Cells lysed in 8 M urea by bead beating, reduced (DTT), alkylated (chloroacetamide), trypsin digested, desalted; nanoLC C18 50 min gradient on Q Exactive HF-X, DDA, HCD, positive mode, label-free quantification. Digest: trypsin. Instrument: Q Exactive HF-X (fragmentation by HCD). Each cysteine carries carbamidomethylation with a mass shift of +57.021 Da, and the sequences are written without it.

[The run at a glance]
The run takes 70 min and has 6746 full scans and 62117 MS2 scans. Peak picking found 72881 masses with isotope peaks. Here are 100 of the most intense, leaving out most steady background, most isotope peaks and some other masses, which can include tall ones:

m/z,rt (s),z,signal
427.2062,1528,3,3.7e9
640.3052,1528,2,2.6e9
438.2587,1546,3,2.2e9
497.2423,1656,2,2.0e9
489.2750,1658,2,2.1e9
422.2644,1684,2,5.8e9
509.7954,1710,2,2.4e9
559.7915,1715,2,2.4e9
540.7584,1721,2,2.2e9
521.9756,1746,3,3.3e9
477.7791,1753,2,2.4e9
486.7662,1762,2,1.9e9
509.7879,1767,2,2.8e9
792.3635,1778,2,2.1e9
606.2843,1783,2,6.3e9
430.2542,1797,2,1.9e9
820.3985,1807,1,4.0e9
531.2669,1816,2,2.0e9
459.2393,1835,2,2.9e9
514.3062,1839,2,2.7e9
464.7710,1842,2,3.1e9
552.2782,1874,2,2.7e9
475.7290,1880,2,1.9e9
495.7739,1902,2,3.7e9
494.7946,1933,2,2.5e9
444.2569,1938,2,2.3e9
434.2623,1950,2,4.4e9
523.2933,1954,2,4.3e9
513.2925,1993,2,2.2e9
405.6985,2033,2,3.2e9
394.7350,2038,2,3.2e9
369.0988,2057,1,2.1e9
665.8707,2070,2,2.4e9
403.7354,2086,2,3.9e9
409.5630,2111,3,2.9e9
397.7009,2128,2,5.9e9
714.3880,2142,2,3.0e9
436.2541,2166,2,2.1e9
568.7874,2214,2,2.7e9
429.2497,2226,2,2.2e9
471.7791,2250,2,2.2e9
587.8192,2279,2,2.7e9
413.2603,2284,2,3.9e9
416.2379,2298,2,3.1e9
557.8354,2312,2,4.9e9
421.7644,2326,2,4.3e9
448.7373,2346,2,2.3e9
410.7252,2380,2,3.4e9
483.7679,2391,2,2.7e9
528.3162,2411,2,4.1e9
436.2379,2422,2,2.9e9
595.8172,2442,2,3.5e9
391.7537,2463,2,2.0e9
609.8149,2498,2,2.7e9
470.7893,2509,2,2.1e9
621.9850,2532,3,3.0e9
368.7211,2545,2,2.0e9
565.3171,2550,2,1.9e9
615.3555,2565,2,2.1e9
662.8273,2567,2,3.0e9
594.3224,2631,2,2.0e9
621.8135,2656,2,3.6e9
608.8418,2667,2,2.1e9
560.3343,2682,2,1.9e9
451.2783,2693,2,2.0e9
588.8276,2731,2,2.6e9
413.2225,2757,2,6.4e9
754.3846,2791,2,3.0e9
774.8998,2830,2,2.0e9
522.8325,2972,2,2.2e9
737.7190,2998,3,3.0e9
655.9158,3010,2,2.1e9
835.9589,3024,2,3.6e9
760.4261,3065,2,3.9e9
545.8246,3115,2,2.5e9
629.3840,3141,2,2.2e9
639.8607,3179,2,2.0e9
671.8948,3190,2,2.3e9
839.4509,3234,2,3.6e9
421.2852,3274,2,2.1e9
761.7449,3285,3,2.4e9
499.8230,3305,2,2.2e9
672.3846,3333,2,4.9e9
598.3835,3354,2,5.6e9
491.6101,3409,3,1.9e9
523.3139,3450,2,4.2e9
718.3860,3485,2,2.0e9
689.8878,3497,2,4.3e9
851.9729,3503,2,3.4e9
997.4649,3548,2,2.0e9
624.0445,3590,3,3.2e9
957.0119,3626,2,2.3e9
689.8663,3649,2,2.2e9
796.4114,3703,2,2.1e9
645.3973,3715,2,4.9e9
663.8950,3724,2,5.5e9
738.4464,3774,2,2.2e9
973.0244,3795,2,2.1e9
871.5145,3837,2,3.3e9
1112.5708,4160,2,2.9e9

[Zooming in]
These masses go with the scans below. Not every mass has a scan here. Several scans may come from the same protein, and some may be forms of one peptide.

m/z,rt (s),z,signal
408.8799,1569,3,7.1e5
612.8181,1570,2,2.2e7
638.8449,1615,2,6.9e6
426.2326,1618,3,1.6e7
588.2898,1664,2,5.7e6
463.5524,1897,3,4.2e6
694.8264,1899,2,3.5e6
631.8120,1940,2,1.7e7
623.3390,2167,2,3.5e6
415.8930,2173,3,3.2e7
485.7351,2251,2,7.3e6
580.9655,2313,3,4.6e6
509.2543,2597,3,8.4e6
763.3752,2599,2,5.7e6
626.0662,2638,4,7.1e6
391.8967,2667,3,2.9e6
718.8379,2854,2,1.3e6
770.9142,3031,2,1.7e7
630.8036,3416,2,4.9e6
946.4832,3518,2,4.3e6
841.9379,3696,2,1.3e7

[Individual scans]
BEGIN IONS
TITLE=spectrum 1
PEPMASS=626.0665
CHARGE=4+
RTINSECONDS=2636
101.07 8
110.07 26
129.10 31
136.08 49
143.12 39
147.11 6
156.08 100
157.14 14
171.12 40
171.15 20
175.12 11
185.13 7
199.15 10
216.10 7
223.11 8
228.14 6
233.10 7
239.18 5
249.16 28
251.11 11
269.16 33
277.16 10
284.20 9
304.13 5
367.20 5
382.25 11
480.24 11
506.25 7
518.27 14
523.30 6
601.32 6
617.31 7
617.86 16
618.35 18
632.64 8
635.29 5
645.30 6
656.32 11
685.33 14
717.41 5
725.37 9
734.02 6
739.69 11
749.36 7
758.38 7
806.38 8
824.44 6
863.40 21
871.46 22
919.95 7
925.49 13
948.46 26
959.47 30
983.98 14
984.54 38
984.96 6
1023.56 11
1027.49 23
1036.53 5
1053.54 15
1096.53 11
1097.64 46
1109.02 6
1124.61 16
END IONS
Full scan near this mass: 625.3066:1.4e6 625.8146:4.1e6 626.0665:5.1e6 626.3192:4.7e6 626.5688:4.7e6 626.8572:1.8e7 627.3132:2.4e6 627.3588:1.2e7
Peak identities:
175.12  y1 +R
506.25  y4 +AME
635.29  y5 +E
959.47  y8 +PNI
480.24  y8 2+
1096.53  y9 +H
617.31  y10 2+ +H
749.36  y12 2+ +TY
806.38  y13 2+ +N
863.40  y14 2+ +N
919.95  y15 2+ +L
948.46  y16 2+ +G
632.64  y16 3+
983.98  y17 2+ +A
656.32  y17 3+
1027.49  y18 2+ +S
685.33  y18 3+
1109.02  y19 2+ +Y
739.69  y19 3+
171.12  b2 +VA
284.20  b3 +I
143.12  a2
157.14  AI-CO internal
185.13  AI internal
216.10  NT internal
223.11  YS-CO internal
228.14  LN internal
233.10  YS-H2O internal
249.16  IY-CO internal
251.11  YS internal
277.16  IY internal
110.07  imm(H)
136.08  imm(Y)
Possible identities:
- VAIYSAGLNNTYHHPNIEAMER selected as M+1 (99%)

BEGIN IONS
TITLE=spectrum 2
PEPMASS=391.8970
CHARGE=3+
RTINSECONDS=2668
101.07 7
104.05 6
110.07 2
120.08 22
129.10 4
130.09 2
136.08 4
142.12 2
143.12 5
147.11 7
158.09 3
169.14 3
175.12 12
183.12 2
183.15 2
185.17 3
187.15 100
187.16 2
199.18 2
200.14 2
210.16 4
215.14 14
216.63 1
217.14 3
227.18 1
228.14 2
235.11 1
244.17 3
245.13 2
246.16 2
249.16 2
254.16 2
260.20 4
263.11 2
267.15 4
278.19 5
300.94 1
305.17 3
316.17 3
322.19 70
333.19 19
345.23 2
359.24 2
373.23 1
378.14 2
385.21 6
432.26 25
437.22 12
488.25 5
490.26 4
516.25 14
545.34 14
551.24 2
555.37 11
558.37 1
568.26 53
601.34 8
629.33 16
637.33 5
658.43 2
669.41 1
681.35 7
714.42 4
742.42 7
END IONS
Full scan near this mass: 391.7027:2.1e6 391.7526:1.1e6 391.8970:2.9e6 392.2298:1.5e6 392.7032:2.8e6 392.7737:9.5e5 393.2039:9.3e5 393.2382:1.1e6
Peak identities:
175.12  y1 +R
246.16  y2 +A
333.19  y3 +S
432.26  y4 +V
216.63  y4 2+
545.34  y5 +L
658.43  y6 +L
254.16  b2 +RP
385.21  b3 +M
516.25  b4 +M
629.33  b5 +L
742.42  b6 +L
158.09  y1-NH3
316.17  y3-NH3
488.25  a4
601.34  a5
714.42  a6
104.05  imm(M)
Possible identities:
- RPMMLLVSAR (99%)

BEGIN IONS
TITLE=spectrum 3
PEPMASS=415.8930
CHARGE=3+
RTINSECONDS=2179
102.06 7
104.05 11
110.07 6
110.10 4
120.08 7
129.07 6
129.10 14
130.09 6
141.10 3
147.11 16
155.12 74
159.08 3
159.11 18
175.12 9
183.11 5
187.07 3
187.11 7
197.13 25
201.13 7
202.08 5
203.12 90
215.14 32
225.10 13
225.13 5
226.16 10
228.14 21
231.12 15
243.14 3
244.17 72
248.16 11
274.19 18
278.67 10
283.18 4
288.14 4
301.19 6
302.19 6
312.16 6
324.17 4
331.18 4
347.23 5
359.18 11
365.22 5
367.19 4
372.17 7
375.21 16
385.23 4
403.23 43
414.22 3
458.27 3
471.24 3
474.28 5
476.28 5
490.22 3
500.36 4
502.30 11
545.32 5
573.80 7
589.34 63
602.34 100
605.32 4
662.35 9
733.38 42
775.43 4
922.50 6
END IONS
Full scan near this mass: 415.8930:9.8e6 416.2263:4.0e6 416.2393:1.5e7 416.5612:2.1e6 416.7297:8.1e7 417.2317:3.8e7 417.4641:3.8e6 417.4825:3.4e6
Peak identities:
147.11  y1 +K
248.16  y2 +T
347.23  y3 +V
476.28  y4 +E
605.32  y5 +E
662.35  y6 +G
775.43  y7 +L
922.50  y8 +F
573.80  y10 2+ +SH
187.11  b2 +VS
324.17  b3 +H
471.24  b4 +F
129.10  y1-H2O
130.09  y1-NH3
458.27  y4-H2O
159.11  a2
102.06  imm(E)
110.07  imm(H)
120.08  imm(F)
Possible identities:
- VSHFLGEEVTK (90%)
Likely co-fragmented peptide: VMGAVMPK/2 at m/z 416.73, with b2 231.12, y2 244.17, b3 288.14, b4 359.18, y3 375.21, y4 474.28, y5 545.32, y6 602.34, y7 733.38

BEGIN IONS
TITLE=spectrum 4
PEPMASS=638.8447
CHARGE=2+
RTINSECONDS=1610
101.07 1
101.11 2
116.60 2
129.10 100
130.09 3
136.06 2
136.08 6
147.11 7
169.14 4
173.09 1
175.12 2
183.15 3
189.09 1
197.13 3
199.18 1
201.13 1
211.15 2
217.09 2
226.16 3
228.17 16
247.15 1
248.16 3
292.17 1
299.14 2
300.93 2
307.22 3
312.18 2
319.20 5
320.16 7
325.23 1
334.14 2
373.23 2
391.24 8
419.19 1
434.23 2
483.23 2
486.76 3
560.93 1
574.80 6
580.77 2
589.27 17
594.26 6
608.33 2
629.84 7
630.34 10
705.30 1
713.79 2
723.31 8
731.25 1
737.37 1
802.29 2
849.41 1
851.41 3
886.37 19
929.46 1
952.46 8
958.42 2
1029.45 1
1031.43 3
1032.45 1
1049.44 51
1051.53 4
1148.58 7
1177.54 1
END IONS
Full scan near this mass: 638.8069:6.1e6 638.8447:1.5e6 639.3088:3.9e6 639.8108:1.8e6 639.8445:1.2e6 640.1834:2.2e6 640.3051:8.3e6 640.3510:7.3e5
Peak identities:
175.12  y1 +R
608.33  y5
737.37  y6 +E
851.41  y7 +N
952.46  y8 +T
1051.53  y9 +V
1148.58  y10 +P
574.80  y10 2+
226.16  b2 +KP
325.23  b3 +V
307.22  b3-H2O
101.11  a1
629.84  precursor-H2O 2+
630.34  precursor-NH3 2+
Possible identities:
- KPVTNENATFR (90%)
Likely co-fragmented peptide: VKYYECDATK/2 at m/z 638.81, with y1 147.11, b2 228.17, y2 248.16, y3 319.20, b3 391.24, y4 434.23, y5 594.26, y6 723.31, y7 886.37, b8 1029.45, y8 1049.44

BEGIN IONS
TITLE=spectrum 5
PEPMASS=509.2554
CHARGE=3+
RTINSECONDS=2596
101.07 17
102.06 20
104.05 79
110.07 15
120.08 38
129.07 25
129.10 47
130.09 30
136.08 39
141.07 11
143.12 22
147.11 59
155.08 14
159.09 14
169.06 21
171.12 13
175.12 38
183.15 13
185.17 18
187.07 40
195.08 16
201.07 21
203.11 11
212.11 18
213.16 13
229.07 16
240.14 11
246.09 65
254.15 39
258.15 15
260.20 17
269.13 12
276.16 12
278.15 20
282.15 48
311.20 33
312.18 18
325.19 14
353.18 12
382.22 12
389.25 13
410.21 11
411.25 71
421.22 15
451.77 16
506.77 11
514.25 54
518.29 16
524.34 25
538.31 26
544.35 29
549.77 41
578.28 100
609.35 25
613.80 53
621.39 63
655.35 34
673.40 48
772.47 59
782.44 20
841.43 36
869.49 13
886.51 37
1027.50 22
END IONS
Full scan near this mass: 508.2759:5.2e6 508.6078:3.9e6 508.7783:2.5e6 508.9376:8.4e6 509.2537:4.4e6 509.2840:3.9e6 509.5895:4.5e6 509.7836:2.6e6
Peak identities:
147.11  y1 +K
276.16  y2 +E
389.25  y3 +L
518.29  y4 +E
655.35  y5 +H
841.43  y6 +W
421.22  y6 2+
1027.50  y8 +GE
514.25  y8 2+
549.77  y9 2+ +A
578.28  y10 2+ +G
613.80  y11 2+ +A
187.07  b2 +EG
129.10  y1-H2O
130.09  y1-NH3
258.15  y2-H2O
169.06  b2-H2O
282.15  b3-H2O
353.18  b4-H2O
410.21  b5-H2O
102.06  a1
110.07  imm(H)
159.09  imm(W)
Possible identities:
- EGLAGAGEWHELEK (99%)
Likely co-fragmented peptide: NPGIMYNNPIVHR/3 at m/z 508.94, with y1 175.12, b2 212.11, b3 269.13, y2 312.18, b4 382.22, y3 411.25, y4 524.34, y5 621.39

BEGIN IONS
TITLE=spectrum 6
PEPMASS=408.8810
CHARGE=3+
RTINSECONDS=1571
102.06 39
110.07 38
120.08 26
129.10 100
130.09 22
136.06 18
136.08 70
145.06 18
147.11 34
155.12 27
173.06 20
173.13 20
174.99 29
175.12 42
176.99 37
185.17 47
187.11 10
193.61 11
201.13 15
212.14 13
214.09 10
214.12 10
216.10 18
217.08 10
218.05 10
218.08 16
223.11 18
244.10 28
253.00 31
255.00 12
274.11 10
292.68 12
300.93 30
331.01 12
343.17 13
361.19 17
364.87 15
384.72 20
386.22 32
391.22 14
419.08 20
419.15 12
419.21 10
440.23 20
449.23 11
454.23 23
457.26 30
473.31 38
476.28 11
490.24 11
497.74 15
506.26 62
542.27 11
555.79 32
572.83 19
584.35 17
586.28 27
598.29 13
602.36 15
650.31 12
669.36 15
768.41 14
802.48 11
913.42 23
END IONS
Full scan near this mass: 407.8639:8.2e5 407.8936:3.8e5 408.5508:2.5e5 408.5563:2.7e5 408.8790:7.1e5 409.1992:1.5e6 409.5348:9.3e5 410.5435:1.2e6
Peak identities:
147.11  y1 +K
473.31  y4 +PTK
602.36  y5 +E
802.48  y7 +TV
173.06  b2 +DG
129.10  y1-H2O
130.09  y1-NH3
584.35  y5-H2O
292.68  y5-H2O 2+
145.06  a2
102.06  imm(E)
136.08  imm(Y)
Possible identities:
- DGSYTVEPTKK (90%)

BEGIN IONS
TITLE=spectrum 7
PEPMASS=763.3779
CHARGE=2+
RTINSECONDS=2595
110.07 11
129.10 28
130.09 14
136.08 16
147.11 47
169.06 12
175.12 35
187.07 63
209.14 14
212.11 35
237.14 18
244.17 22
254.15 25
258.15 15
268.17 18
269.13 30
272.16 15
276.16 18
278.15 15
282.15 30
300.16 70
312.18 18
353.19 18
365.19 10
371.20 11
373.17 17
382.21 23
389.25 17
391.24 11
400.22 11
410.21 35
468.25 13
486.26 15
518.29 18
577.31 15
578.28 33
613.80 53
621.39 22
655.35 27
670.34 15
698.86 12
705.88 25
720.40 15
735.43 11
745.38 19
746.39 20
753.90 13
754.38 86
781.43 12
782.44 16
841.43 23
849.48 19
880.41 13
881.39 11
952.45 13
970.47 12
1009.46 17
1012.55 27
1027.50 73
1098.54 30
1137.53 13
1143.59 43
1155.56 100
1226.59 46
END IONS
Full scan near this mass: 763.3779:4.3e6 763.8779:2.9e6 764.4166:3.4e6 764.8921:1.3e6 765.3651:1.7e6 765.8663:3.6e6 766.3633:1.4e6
Same neutral mass as scan 5, at another charge and at about the same time. Recurring here: scan 5's y2, y3, y4, y5, y6, y8, y10 2+ and y11 2+.
Peak identities:
147.11  y1 +K
276.16  y2 +E
389.25  y3 +L
518.29  y4 +E
655.35  y5 +H
841.43  y6 +W
970.47  y7 +E
1027.50  y8 +G
1098.54  y9 +A
1155.56  y10 +G
578.28  y10 2+
1226.59  y11 +A
613.80  y11 2+
670.34  y12 2+ +L
698.86  y13 2+ +G
187.07  b2 +EG
300.16  b3 +L
371.20  b4 +A
129.10  y1-H2O
130.09  y1-NH3
258.15  y2-H2O
169.06  b2-H2O
282.15  b3-H2O
353.19  b4-H2O
410.21  b5-H2O
272.16  a3
754.38  precursor-H2O 2+
110.07  imm(H)
Possible identities:
- EGLAGAGEWHELEK (99%)
Likely co-fragmented peptide: NPGIMYNNPIVHR/2 at m/z 762.90, with y1 175.12, b2 212.11, b3 269.13, y2 312.18, b4 382.21, y5 621.39, y6 735.43, y7 849.48, y8 1012.55, y9 1143.59

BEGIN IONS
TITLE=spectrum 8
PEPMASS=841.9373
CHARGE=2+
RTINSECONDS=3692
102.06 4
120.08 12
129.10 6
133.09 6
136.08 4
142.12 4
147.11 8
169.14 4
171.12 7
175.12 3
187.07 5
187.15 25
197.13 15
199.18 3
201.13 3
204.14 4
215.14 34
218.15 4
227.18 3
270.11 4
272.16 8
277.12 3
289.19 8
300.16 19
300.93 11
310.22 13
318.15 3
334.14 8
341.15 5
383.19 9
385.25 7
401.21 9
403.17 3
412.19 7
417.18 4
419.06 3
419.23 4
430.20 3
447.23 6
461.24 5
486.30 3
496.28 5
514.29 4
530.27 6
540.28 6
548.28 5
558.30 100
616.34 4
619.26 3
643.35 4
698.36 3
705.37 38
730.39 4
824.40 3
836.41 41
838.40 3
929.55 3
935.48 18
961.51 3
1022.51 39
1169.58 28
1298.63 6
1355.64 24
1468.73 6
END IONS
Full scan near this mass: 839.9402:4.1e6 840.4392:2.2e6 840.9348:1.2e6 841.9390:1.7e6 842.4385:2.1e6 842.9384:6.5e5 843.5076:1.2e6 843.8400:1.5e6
Peak identities:
147.11  y1 +K
218.15  y2 +A
289.19  y3 +A
461.24  y5 +GD
558.30  y6 +P
705.37  y7 +F
836.41  y8 +M
935.48  y9 +V
1022.51  y10 +S
1169.58  y11 +F
1298.63  y12 +E
1355.64  y13 +G
1468.73  y14 +I
215.14  b2 +LT
385.25  b4 +IG
514.29  b5 +E
129.10  y1-H2O
201.13  y2-NH3
272.16  y3-NH3
540.28  y6-H2O
197.13  b2-H2O
310.22  b3-H2O
496.28  b5-H2O
643.35  b6-H2O
730.39  b7-H2O
187.15  a2
171.12  IG internal
187.07  GE internal
270.11  PGD internal
277.12  EF internal
300.16  IGE internal
318.15  SVM internal
334.14  GEF internal
341.15  PGDA internal
401.21  TIGE internal
412.19  PGDAA internal
417.18  FPGD internal
447.23  IGEF internal
102.06  imm(E)
120.08  imm(F)
Possible identities:
- LTIGEFSVMFPGDAAK (99%)

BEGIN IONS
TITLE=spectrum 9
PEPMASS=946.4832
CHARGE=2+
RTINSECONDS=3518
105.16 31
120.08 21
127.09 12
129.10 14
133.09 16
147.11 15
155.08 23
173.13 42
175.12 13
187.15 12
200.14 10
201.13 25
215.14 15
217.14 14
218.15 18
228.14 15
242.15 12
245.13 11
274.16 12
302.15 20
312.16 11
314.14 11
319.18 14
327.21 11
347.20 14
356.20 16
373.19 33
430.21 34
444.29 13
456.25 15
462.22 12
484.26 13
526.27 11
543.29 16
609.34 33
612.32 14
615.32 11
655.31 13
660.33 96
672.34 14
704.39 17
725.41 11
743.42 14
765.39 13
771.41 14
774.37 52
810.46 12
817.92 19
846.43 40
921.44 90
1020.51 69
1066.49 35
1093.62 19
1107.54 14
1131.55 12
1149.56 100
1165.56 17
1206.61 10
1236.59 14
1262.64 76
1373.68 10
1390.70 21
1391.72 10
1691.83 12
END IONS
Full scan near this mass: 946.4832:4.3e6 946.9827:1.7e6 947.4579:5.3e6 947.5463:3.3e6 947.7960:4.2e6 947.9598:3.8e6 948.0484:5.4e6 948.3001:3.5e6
Peak identities:
147.11  y1 +K
218.15  y2 +A
347.20  y3 +E
462.22  y4 +D
660.33  y6 +PT
774.37  y7 +N
921.44  y8 +F
1020.51  y9 +V
1149.56  y10 +E
1262.64  y11 +L
1390.70  y12 +Q
817.92  y14 2+ +PF
846.43  y15 2+ +G
201.13  b2 +TV
743.42  b7
129.10  y1-H2O
200.14  y2-H2O
1131.55  y10-H2O
1373.68  y12-NH3
484.26  b5-H2O
612.32  b6-H2O
725.41  b7-H2O
173.13  a2
127.09  GP-CO internal
155.08  GP internal
217.14  PF-CO internal
242.15  QL internal
245.13  PF internal
302.15  GPF internal
314.14  PTD internal
373.19  PFQ internal
430.21  GPFQ internal
615.32  PFQLE internal
120.08  imm(F)
Possible identities:
- TVGPFQLEVFNPTDEAK (90%)

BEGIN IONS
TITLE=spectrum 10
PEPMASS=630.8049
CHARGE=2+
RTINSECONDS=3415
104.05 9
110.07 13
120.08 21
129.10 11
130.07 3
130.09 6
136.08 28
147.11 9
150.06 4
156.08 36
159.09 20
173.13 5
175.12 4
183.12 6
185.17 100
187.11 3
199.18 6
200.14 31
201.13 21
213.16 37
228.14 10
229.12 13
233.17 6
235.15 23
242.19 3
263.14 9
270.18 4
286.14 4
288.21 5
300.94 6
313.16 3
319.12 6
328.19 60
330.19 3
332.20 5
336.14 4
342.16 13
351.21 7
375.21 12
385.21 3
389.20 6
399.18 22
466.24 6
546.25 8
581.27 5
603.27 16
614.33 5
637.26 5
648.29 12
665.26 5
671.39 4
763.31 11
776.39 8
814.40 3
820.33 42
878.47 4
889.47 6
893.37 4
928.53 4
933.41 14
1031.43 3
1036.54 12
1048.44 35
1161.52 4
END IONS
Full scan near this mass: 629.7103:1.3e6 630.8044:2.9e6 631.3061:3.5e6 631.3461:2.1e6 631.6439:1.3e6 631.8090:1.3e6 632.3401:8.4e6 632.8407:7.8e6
Peak identities:
156.08  y1 +H
342.16  y2 +W
399.18  y3 +G
546.25  y4 +F
603.27  y5 +G
763.31  y6 +C
820.33  y7 +G
933.41  y8 +L
1048.44  y9 +D
1161.52  y10 +L
581.27  y10 2+
213.16  b2 +VL
328.19  b3 +D
185.17  a2
201.13  LD-CO internal
229.12  LD internal
286.14  DLG internal
110.07  imm(H)
120.08  imm(F)
159.09  imm(W)
Possible identities:
- VLDLGCGFGWH (99%)

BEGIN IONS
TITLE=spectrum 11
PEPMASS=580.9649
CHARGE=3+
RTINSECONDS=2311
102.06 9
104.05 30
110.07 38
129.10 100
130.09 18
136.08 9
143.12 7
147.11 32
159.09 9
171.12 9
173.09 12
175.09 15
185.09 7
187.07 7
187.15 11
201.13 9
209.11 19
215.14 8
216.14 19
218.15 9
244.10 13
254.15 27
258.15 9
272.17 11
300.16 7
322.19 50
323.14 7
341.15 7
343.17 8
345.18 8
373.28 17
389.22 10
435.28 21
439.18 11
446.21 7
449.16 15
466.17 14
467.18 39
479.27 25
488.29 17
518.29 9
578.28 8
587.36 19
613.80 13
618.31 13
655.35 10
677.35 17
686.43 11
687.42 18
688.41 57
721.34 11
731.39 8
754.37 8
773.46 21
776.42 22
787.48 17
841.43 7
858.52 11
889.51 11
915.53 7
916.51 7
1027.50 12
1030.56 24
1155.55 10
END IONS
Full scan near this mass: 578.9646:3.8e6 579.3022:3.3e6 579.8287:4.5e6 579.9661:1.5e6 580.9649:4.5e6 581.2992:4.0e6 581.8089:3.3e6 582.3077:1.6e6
Compared with scan 5, this peptide measures about 215.13 Da heavier. Recurring here: scan 5's y1, y4, y5, y6, y8, y10 2+ and y11 2+.
Peak identities:
147.11  y1 +K
518.29  y4 +ELE
655.35  y5 +H
841.43  y6 +W
1027.50  y8 +GE
1155.55  y10 +GA
578.28  y10 2+
613.80  y11 2+ +A
216.14  b2 +SK
345.18  b3 +E
173.09  b3 2+
258.15  b5 2+ +GL
129.10  y1-H2O
130.09  y1-NH3
300.16  EGL internal
102.06  imm(E)
110.07  imm(H)
159.09  imm(W)
Possible identities:
- SKEGLAGAGEWHELEK (99%)

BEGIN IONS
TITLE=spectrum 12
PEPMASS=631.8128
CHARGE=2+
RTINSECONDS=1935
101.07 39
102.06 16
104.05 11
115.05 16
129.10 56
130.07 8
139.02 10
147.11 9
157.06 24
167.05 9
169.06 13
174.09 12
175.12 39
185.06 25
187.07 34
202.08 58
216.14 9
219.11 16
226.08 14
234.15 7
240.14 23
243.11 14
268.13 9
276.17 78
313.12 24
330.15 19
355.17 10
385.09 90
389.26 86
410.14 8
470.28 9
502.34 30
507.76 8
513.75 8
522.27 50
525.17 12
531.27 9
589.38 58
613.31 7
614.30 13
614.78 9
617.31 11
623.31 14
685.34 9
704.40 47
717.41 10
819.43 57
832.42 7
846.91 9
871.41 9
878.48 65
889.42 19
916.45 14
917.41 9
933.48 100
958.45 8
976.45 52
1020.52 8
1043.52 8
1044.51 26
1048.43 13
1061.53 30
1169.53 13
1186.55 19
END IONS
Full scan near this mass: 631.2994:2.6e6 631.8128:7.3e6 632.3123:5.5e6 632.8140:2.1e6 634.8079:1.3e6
Peak identities:
175.12  y1 +R
276.17  y2 +T
389.26  y3 +I
502.34  y4 +I
589.38  y5 +S
704.40  y6 +D
819.43  y7 +D
933.48  y8 +N
1061.53  y9 +Q
531.27  y9 2+
202.08  b2 +SN
330.15  b3 +Q
916.45  y8-NH3
1043.52  y9-H2O
1044.51  y9-NH3
522.27  y9-H2O 2+
185.06  b2-NH3
313.12  b3-NH3
174.09  a2
243.11  NQ internal
101.07  imm(Q)
Possible identities:
- SNQNDDSIITR (99%)

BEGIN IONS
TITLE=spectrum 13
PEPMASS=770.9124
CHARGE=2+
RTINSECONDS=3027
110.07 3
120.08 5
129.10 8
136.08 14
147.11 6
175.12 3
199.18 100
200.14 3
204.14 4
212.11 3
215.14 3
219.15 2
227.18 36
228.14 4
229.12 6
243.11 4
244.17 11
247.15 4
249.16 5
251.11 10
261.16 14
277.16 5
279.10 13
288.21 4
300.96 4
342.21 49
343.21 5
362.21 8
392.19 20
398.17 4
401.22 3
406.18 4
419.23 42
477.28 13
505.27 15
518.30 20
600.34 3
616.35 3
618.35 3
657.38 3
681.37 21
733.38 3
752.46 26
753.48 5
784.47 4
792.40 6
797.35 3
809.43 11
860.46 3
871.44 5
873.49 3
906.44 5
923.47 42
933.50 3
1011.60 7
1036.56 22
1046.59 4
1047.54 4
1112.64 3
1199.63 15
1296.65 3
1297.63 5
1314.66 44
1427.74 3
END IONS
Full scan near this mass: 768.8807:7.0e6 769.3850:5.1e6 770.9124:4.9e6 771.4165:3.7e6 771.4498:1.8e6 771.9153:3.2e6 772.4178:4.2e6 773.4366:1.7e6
Peak identities:
147.11  y1 +K
204.14  y2 +G
261.16  y3 +G
362.21  y4 +T
419.23  y5 +G
518.30  y6 +V
681.37  y7 +Y
809.43  y8 +Q
923.47  y9 +N
1036.56  y10 +L
1199.63  y11 +Y
1314.66  y12 +D
1427.74  y13 +I
227.18  b2 +II
342.21  b3 +D
505.27  b4 +Y
618.35  b5 +L
860.46  b7 +NQ
129.10  y1-H2O
401.22  y5-H2O
792.40  y8-NH3
906.44  y9-NH3
1296.65  y12-H2O
1297.63  y12-NH3
199.18  a2
477.28  a4
200.14  LN-CO internal
228.14  LN internal
229.12  ID internal
243.11  NQ internal
249.16  YL-CO internal
251.11  DY-CO internal
277.16  YL internal
279.10  DY internal
392.19  IDY internal
406.18  NQY internal
136.08  imm(Y)
Possible identities:
- IIDYLNQYVGTGGK (99%)

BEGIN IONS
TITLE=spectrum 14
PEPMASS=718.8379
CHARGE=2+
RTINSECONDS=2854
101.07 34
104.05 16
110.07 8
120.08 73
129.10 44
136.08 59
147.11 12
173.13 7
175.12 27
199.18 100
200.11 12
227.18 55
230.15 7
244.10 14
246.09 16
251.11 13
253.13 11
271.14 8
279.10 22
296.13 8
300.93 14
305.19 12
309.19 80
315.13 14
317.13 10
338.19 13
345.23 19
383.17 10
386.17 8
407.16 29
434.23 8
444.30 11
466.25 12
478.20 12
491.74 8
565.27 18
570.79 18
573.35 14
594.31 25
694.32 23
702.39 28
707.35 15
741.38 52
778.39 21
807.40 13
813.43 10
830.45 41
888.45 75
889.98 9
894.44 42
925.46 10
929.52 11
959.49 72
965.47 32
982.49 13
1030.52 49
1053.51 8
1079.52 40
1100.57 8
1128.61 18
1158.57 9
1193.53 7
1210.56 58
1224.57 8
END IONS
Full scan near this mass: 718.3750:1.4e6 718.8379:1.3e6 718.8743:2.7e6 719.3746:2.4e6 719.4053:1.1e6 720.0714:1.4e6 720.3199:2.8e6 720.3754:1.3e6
Peak identities:
175.12  y1 +R
338.19  y2 +Y
466.25  y3 +Q
594.31  y4 +Q
741.38  y5 +F
888.45  y6 +F
959.49  y7 +A
1030.52  y8 +A
1158.57  y9 +Q
279.10  b2 +YD
407.16  b3 +Q
478.20  b4 +A
251.11  a2
271.14  QAA internal
315.13  DQA internal
101.07  imm(Q)
120.08  imm(F)
136.08  imm(Y)
Possible identities:
- YDQAAFFQQYR (90%)
Likely co-fragmented peptide: LIMNASIEMEGTK/2 at m/z 718.87, with y1 147.11, b2 227.18, y3 305.19, y4 434.23, y5 565.27, y6 694.32, y7 807.40, y8 894.44, y9 965.47, y10 1079.52, y11 1210.56

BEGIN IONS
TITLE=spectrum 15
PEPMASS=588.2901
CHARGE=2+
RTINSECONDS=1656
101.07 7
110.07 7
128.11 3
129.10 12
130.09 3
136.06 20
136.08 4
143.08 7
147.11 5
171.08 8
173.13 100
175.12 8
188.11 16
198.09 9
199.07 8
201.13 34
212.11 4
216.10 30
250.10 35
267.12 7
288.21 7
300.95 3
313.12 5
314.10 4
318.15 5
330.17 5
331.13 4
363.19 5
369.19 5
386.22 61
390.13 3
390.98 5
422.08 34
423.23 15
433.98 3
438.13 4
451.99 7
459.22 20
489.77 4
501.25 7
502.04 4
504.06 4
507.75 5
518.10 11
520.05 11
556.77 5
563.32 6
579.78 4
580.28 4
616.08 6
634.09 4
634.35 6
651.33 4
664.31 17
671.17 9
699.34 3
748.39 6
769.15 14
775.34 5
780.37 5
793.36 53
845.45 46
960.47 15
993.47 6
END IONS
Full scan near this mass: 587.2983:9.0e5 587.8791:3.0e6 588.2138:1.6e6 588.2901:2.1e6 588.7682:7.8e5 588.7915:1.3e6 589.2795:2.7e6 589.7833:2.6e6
Peak identities:
147.11  y1 +K
363.19  y3 +TD
634.35  y6 +ASL
748.39  y7 +N
845.45  y8 +P
423.23  y8 2+
960.47  y9 +D
216.10  b2 +NT
331.13  b3 +D
129.10  y1-H2O
130.09  y1-NH3
198.09  b2-H2O
199.07  b2-NH3
313.12  b3-H2O
314.10  b3-NH3
188.11  a2
579.78  precursor-NH3 2+
330.17  LTD internal
580.28  precursor-NH3 2+ M+1
Possible identities:
- NTDPNASLTDK (99%)

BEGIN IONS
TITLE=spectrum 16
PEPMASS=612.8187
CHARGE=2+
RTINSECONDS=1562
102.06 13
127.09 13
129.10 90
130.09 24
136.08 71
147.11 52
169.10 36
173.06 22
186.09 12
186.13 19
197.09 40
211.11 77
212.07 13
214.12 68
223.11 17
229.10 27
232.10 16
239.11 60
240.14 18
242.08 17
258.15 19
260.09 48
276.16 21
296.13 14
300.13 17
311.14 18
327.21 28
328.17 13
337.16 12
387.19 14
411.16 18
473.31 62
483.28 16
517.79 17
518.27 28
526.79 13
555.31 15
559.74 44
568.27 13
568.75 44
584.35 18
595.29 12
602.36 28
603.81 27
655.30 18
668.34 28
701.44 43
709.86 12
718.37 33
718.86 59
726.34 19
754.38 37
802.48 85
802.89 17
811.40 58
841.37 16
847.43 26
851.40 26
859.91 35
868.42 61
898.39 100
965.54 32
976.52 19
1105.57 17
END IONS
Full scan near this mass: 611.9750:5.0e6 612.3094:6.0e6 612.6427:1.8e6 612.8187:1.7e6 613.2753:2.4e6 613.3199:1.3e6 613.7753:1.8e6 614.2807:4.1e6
Same neutral mass as scan 6, in a different charge state and at about the same time. The peaks in common include that scan's b2, y1, y4, y5 and y7.
Peak identities:
147.11  y1 +K
473.31  y4 +PTK
602.36  y5 +E
701.44  y6 +V
802.48  y7 +T
965.54  y8 +Y
483.28  y8 2+
526.79  y9 2+ +S
555.31  y10 2+ +G
173.06  b2 +DG
260.09  b3 +S
129.10  y1-H2O
130.09  y1-NH3
584.35  y5-H2O
517.79  y9-H2O 2+
242.08  b3-H2O
232.10  a3
603.81  precursor-H2O 2+
327.21  PTK internal
102.06  imm(E)
136.08  imm(Y)
Possible identities:
- DGSYTVEPTKK (95%)

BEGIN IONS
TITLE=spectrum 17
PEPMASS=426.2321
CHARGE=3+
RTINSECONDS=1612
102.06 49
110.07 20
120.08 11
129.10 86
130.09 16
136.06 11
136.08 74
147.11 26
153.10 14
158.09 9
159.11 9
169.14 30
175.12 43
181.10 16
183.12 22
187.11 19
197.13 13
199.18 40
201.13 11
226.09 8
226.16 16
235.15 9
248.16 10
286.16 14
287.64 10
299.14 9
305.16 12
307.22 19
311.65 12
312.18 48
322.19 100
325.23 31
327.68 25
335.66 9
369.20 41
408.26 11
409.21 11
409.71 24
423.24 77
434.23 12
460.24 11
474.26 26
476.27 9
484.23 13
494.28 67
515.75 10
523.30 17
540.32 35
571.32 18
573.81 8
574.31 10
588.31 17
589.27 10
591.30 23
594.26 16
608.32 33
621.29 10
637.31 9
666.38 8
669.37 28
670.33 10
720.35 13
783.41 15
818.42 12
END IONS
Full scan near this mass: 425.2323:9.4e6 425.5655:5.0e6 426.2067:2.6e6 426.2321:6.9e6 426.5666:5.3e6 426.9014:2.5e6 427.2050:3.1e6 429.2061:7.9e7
Same neutral mass as scan 4, at another charge and at about the same time. Recurring here: scan 4's b2, b3, y1 and y5.
Peak identities:
175.12  y1 +R
322.19  y2 +F
423.24  y3 +T
494.28  y4 +A
608.32  y5 +N
226.16  b2 +KP
325.23  b3 +V
540.32  b5 +TN
669.37  b6 +E
783.41  b7 +N
158.09  y1-NH3
305.16  y2-NH3
476.27  y4-H2O
591.30  y5-NH3
720.35  y6-NH3
307.22  b3-H2O
408.26  b4-H2O
523.30  b5-NH3
102.06  imm(E)
120.08  imm(F)
Possible identities:
- KPVTNENATFR (99%)

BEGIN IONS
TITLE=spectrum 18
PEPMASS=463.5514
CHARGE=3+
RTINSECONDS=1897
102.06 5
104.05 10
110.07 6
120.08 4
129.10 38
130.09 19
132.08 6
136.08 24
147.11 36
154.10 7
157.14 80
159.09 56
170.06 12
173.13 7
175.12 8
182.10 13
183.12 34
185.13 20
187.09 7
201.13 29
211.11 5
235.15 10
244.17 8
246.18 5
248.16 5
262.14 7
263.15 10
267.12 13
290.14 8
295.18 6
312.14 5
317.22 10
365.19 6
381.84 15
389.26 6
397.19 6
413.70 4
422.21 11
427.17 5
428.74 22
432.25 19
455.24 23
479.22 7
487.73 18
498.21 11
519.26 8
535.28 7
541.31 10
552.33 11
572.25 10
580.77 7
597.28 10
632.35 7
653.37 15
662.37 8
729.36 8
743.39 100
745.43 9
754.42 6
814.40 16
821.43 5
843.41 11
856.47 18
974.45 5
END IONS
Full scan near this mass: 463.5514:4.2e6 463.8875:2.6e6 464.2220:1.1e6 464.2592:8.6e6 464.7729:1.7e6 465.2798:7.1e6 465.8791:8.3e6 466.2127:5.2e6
Peak identities:
147.11  y1 +K
248.16  y2 +T
535.28  y5 +DAT
729.36  y7 +GH
365.19  y7 2+
843.41  y8 +N
422.21  y8 2+
974.45  y9 +M
487.73  y9 2+
580.77  y10 2+ +W
129.10  y1-H2O
130.09  y1-NH3
413.70  y8-NH3 2+
479.22  y9-NH3 2+
572.25  y10-NH3 2+
211.11  b2-H2O
397.19  b3-H2O
102.06  a1
201.13  a2
104.05  imm(M)
110.07  imm(H)
159.09  imm(W)
Possible identities:
- EVWMNGHDATTK (99%)

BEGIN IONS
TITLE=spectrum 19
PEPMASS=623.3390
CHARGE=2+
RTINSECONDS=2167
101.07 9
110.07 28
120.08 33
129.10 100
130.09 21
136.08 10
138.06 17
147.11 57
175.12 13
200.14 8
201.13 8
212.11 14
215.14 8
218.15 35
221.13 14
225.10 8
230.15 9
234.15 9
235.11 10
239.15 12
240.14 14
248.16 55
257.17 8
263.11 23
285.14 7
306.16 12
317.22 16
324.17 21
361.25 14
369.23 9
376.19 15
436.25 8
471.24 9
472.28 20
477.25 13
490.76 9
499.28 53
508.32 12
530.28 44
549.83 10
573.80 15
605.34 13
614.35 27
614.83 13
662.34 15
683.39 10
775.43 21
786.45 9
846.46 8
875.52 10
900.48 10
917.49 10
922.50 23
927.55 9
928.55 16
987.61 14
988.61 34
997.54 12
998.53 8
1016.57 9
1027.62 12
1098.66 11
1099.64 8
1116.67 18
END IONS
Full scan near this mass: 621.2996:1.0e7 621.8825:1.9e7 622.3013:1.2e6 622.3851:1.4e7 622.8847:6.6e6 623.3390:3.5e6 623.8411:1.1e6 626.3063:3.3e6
Same neutral mass as scan 3, at another charge and at about the same time. Shared peaks include scan 3's b3, b4, y1, y2, y6, y7, y8 and y10 2+.
Peak identities:
147.11  y1 +K
248.16  y2 +T
662.34  y6
775.43  y7 +L
922.50  y8 +F
530.28  y9 2+ +H
573.80  y10 2+ +S
324.17  b3 +VSH
471.24  b4 +F
129.10  y1-H2O
130.09  y1-NH3
230.15  y2-H2O
306.16  b3-H2O
110.07  imm(H)
120.08  imm(F)
Possible identities:
- VSHFLGEEVTK (99%)
Likely co-fragmented peptide: QTVAYSNLPPR/2 at m/z 623.34, with y1 175.12, y3 369.23, y6 683.39, y7 846.46, y8 917.49, y9 1016.57

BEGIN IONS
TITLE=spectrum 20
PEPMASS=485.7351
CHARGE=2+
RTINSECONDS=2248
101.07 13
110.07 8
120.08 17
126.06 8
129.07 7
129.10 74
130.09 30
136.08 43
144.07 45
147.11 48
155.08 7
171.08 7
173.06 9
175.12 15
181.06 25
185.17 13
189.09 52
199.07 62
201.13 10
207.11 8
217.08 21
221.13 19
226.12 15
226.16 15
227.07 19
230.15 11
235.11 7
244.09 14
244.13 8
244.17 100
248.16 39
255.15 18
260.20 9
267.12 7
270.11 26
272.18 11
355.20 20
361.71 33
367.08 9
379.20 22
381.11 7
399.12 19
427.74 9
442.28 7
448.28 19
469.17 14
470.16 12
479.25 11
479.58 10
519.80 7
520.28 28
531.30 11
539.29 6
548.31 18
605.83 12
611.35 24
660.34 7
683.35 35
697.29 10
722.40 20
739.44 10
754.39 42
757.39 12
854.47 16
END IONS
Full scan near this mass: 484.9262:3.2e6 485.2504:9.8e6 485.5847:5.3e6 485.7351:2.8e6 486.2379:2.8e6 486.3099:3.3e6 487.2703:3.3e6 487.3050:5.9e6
Peak identities:
147.11  y1 +K
244.17  y2 +P
520.28  y4 +FE
683.35  y5 +Y
754.39  y6 +A
217.08  b2 +DT
129.10  y1-H2O
130.09  y1-NH3
226.16  y2-H2O
355.20  y3-H2O
199.07  b2-H2O
270.11  b3-H2O
189.09  a2
207.11  AY-CO internal
235.11  AY internal
120.08  imm(F)
136.08  imm(Y)
Possible identities:
- DTAYFEPK (99%)

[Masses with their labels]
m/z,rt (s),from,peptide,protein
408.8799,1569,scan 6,DGSYTVEPTKK,MBL fold metallo-hydrolase (A0A5F0MUK7)
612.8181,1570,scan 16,DGSYTVEPTKK,MBL fold metallo-hydrolase (A0A5F0MUK7)
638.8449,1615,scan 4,KPVTNENATFR,MBL fold metallo-hydrolase (A0A5F0MUK7)
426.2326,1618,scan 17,KPVTNENATFR,MBL fold metallo-hydrolase (A0A5F0MUK7)
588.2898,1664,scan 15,NTDPNASLTDK,MBL fold metallo-hydrolase (A0A5F0MUK7)
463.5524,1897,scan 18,EVWMNGHDATTK,MBL fold metallo-hydrolase (A0A5F0MUK7)
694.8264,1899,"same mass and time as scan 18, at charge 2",EVWMNGHDATTK,MBL fold metallo-hydrolase (A0A5F0MUK7)
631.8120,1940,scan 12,SNQNDDSIITR,MBL fold metallo-hydrolase (A0A5F0MUK7)
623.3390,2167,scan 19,VSHFLGEEVTK,SAM-dependent methyltransferase (A0A2R8A2J5)
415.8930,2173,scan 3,VSHFLGEEVTK,SAM-dependent methyltransferase (A0A2R8A2J5)
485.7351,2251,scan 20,DTAYFEPK,MBL fold metallo-hydrolase (A0A5F0MUK7)
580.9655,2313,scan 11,SKEGLAGAGEWHELEK,SAM-dependent methyltransferase (A0A2R8A2J5)
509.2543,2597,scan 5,EGLAGAGEWHELEK,SAM-dependent methyltransferase (A0A2R8A2J5)
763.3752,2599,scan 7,EGLAGAGEWHELEK,SAM-dependent methyltransferase (A0A2R8A2J5)
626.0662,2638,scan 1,VAIYSAGLNNTYHHPNIEAMER selected as M+1,MBL fold metallo-hydrolase (A0A5F0MUK7)
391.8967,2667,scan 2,RPMMLLVSAR,SAM-dependent methyltransferase (A0A2R8A2J5)
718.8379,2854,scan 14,YDQAAFFQQYR,SAM-dependent methyltransferase (A0A2R8A2J5)
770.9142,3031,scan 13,IIDYLNQYVGTGGK,MBL fold metallo-hydrolase (A0A5F0MUK7)
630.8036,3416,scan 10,VLDLGCGFGWH,SAM-dependent methyltransferase (A0A2R8A2J5)
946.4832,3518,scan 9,TVGPFQLEVFNPTDEAK,MBL fold metallo-hydrolase (A0A5F0MUK7)
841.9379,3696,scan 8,LTIGEFSVMFPGDAAK,MBL fold metallo-hydrolase (A0A5F0MUK7)

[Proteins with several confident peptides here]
- Scans 1, 4, 6, 8, 9, 12, 13, 15, 16, 17, 18 and 20: 10 peptides of MBL fold metallo-hydrolase (CKN69_08105, A0A5F0MUK7). These scans cover residues 14-24, 50-60, 94-107, 135-146, 159-166, 172-215, 256-277 and 301-311 of its 311 residues.
- Scans 2, 3, 5, 7, 10, 11, 14 and 19: 6 peptides of SAM-dependent methyltransferase (CKN69_06010, A0A2R8A2J5). These scans cover residues 6-16, 21-36, 46-56, 179-189 and 233-242 of its 244 residues.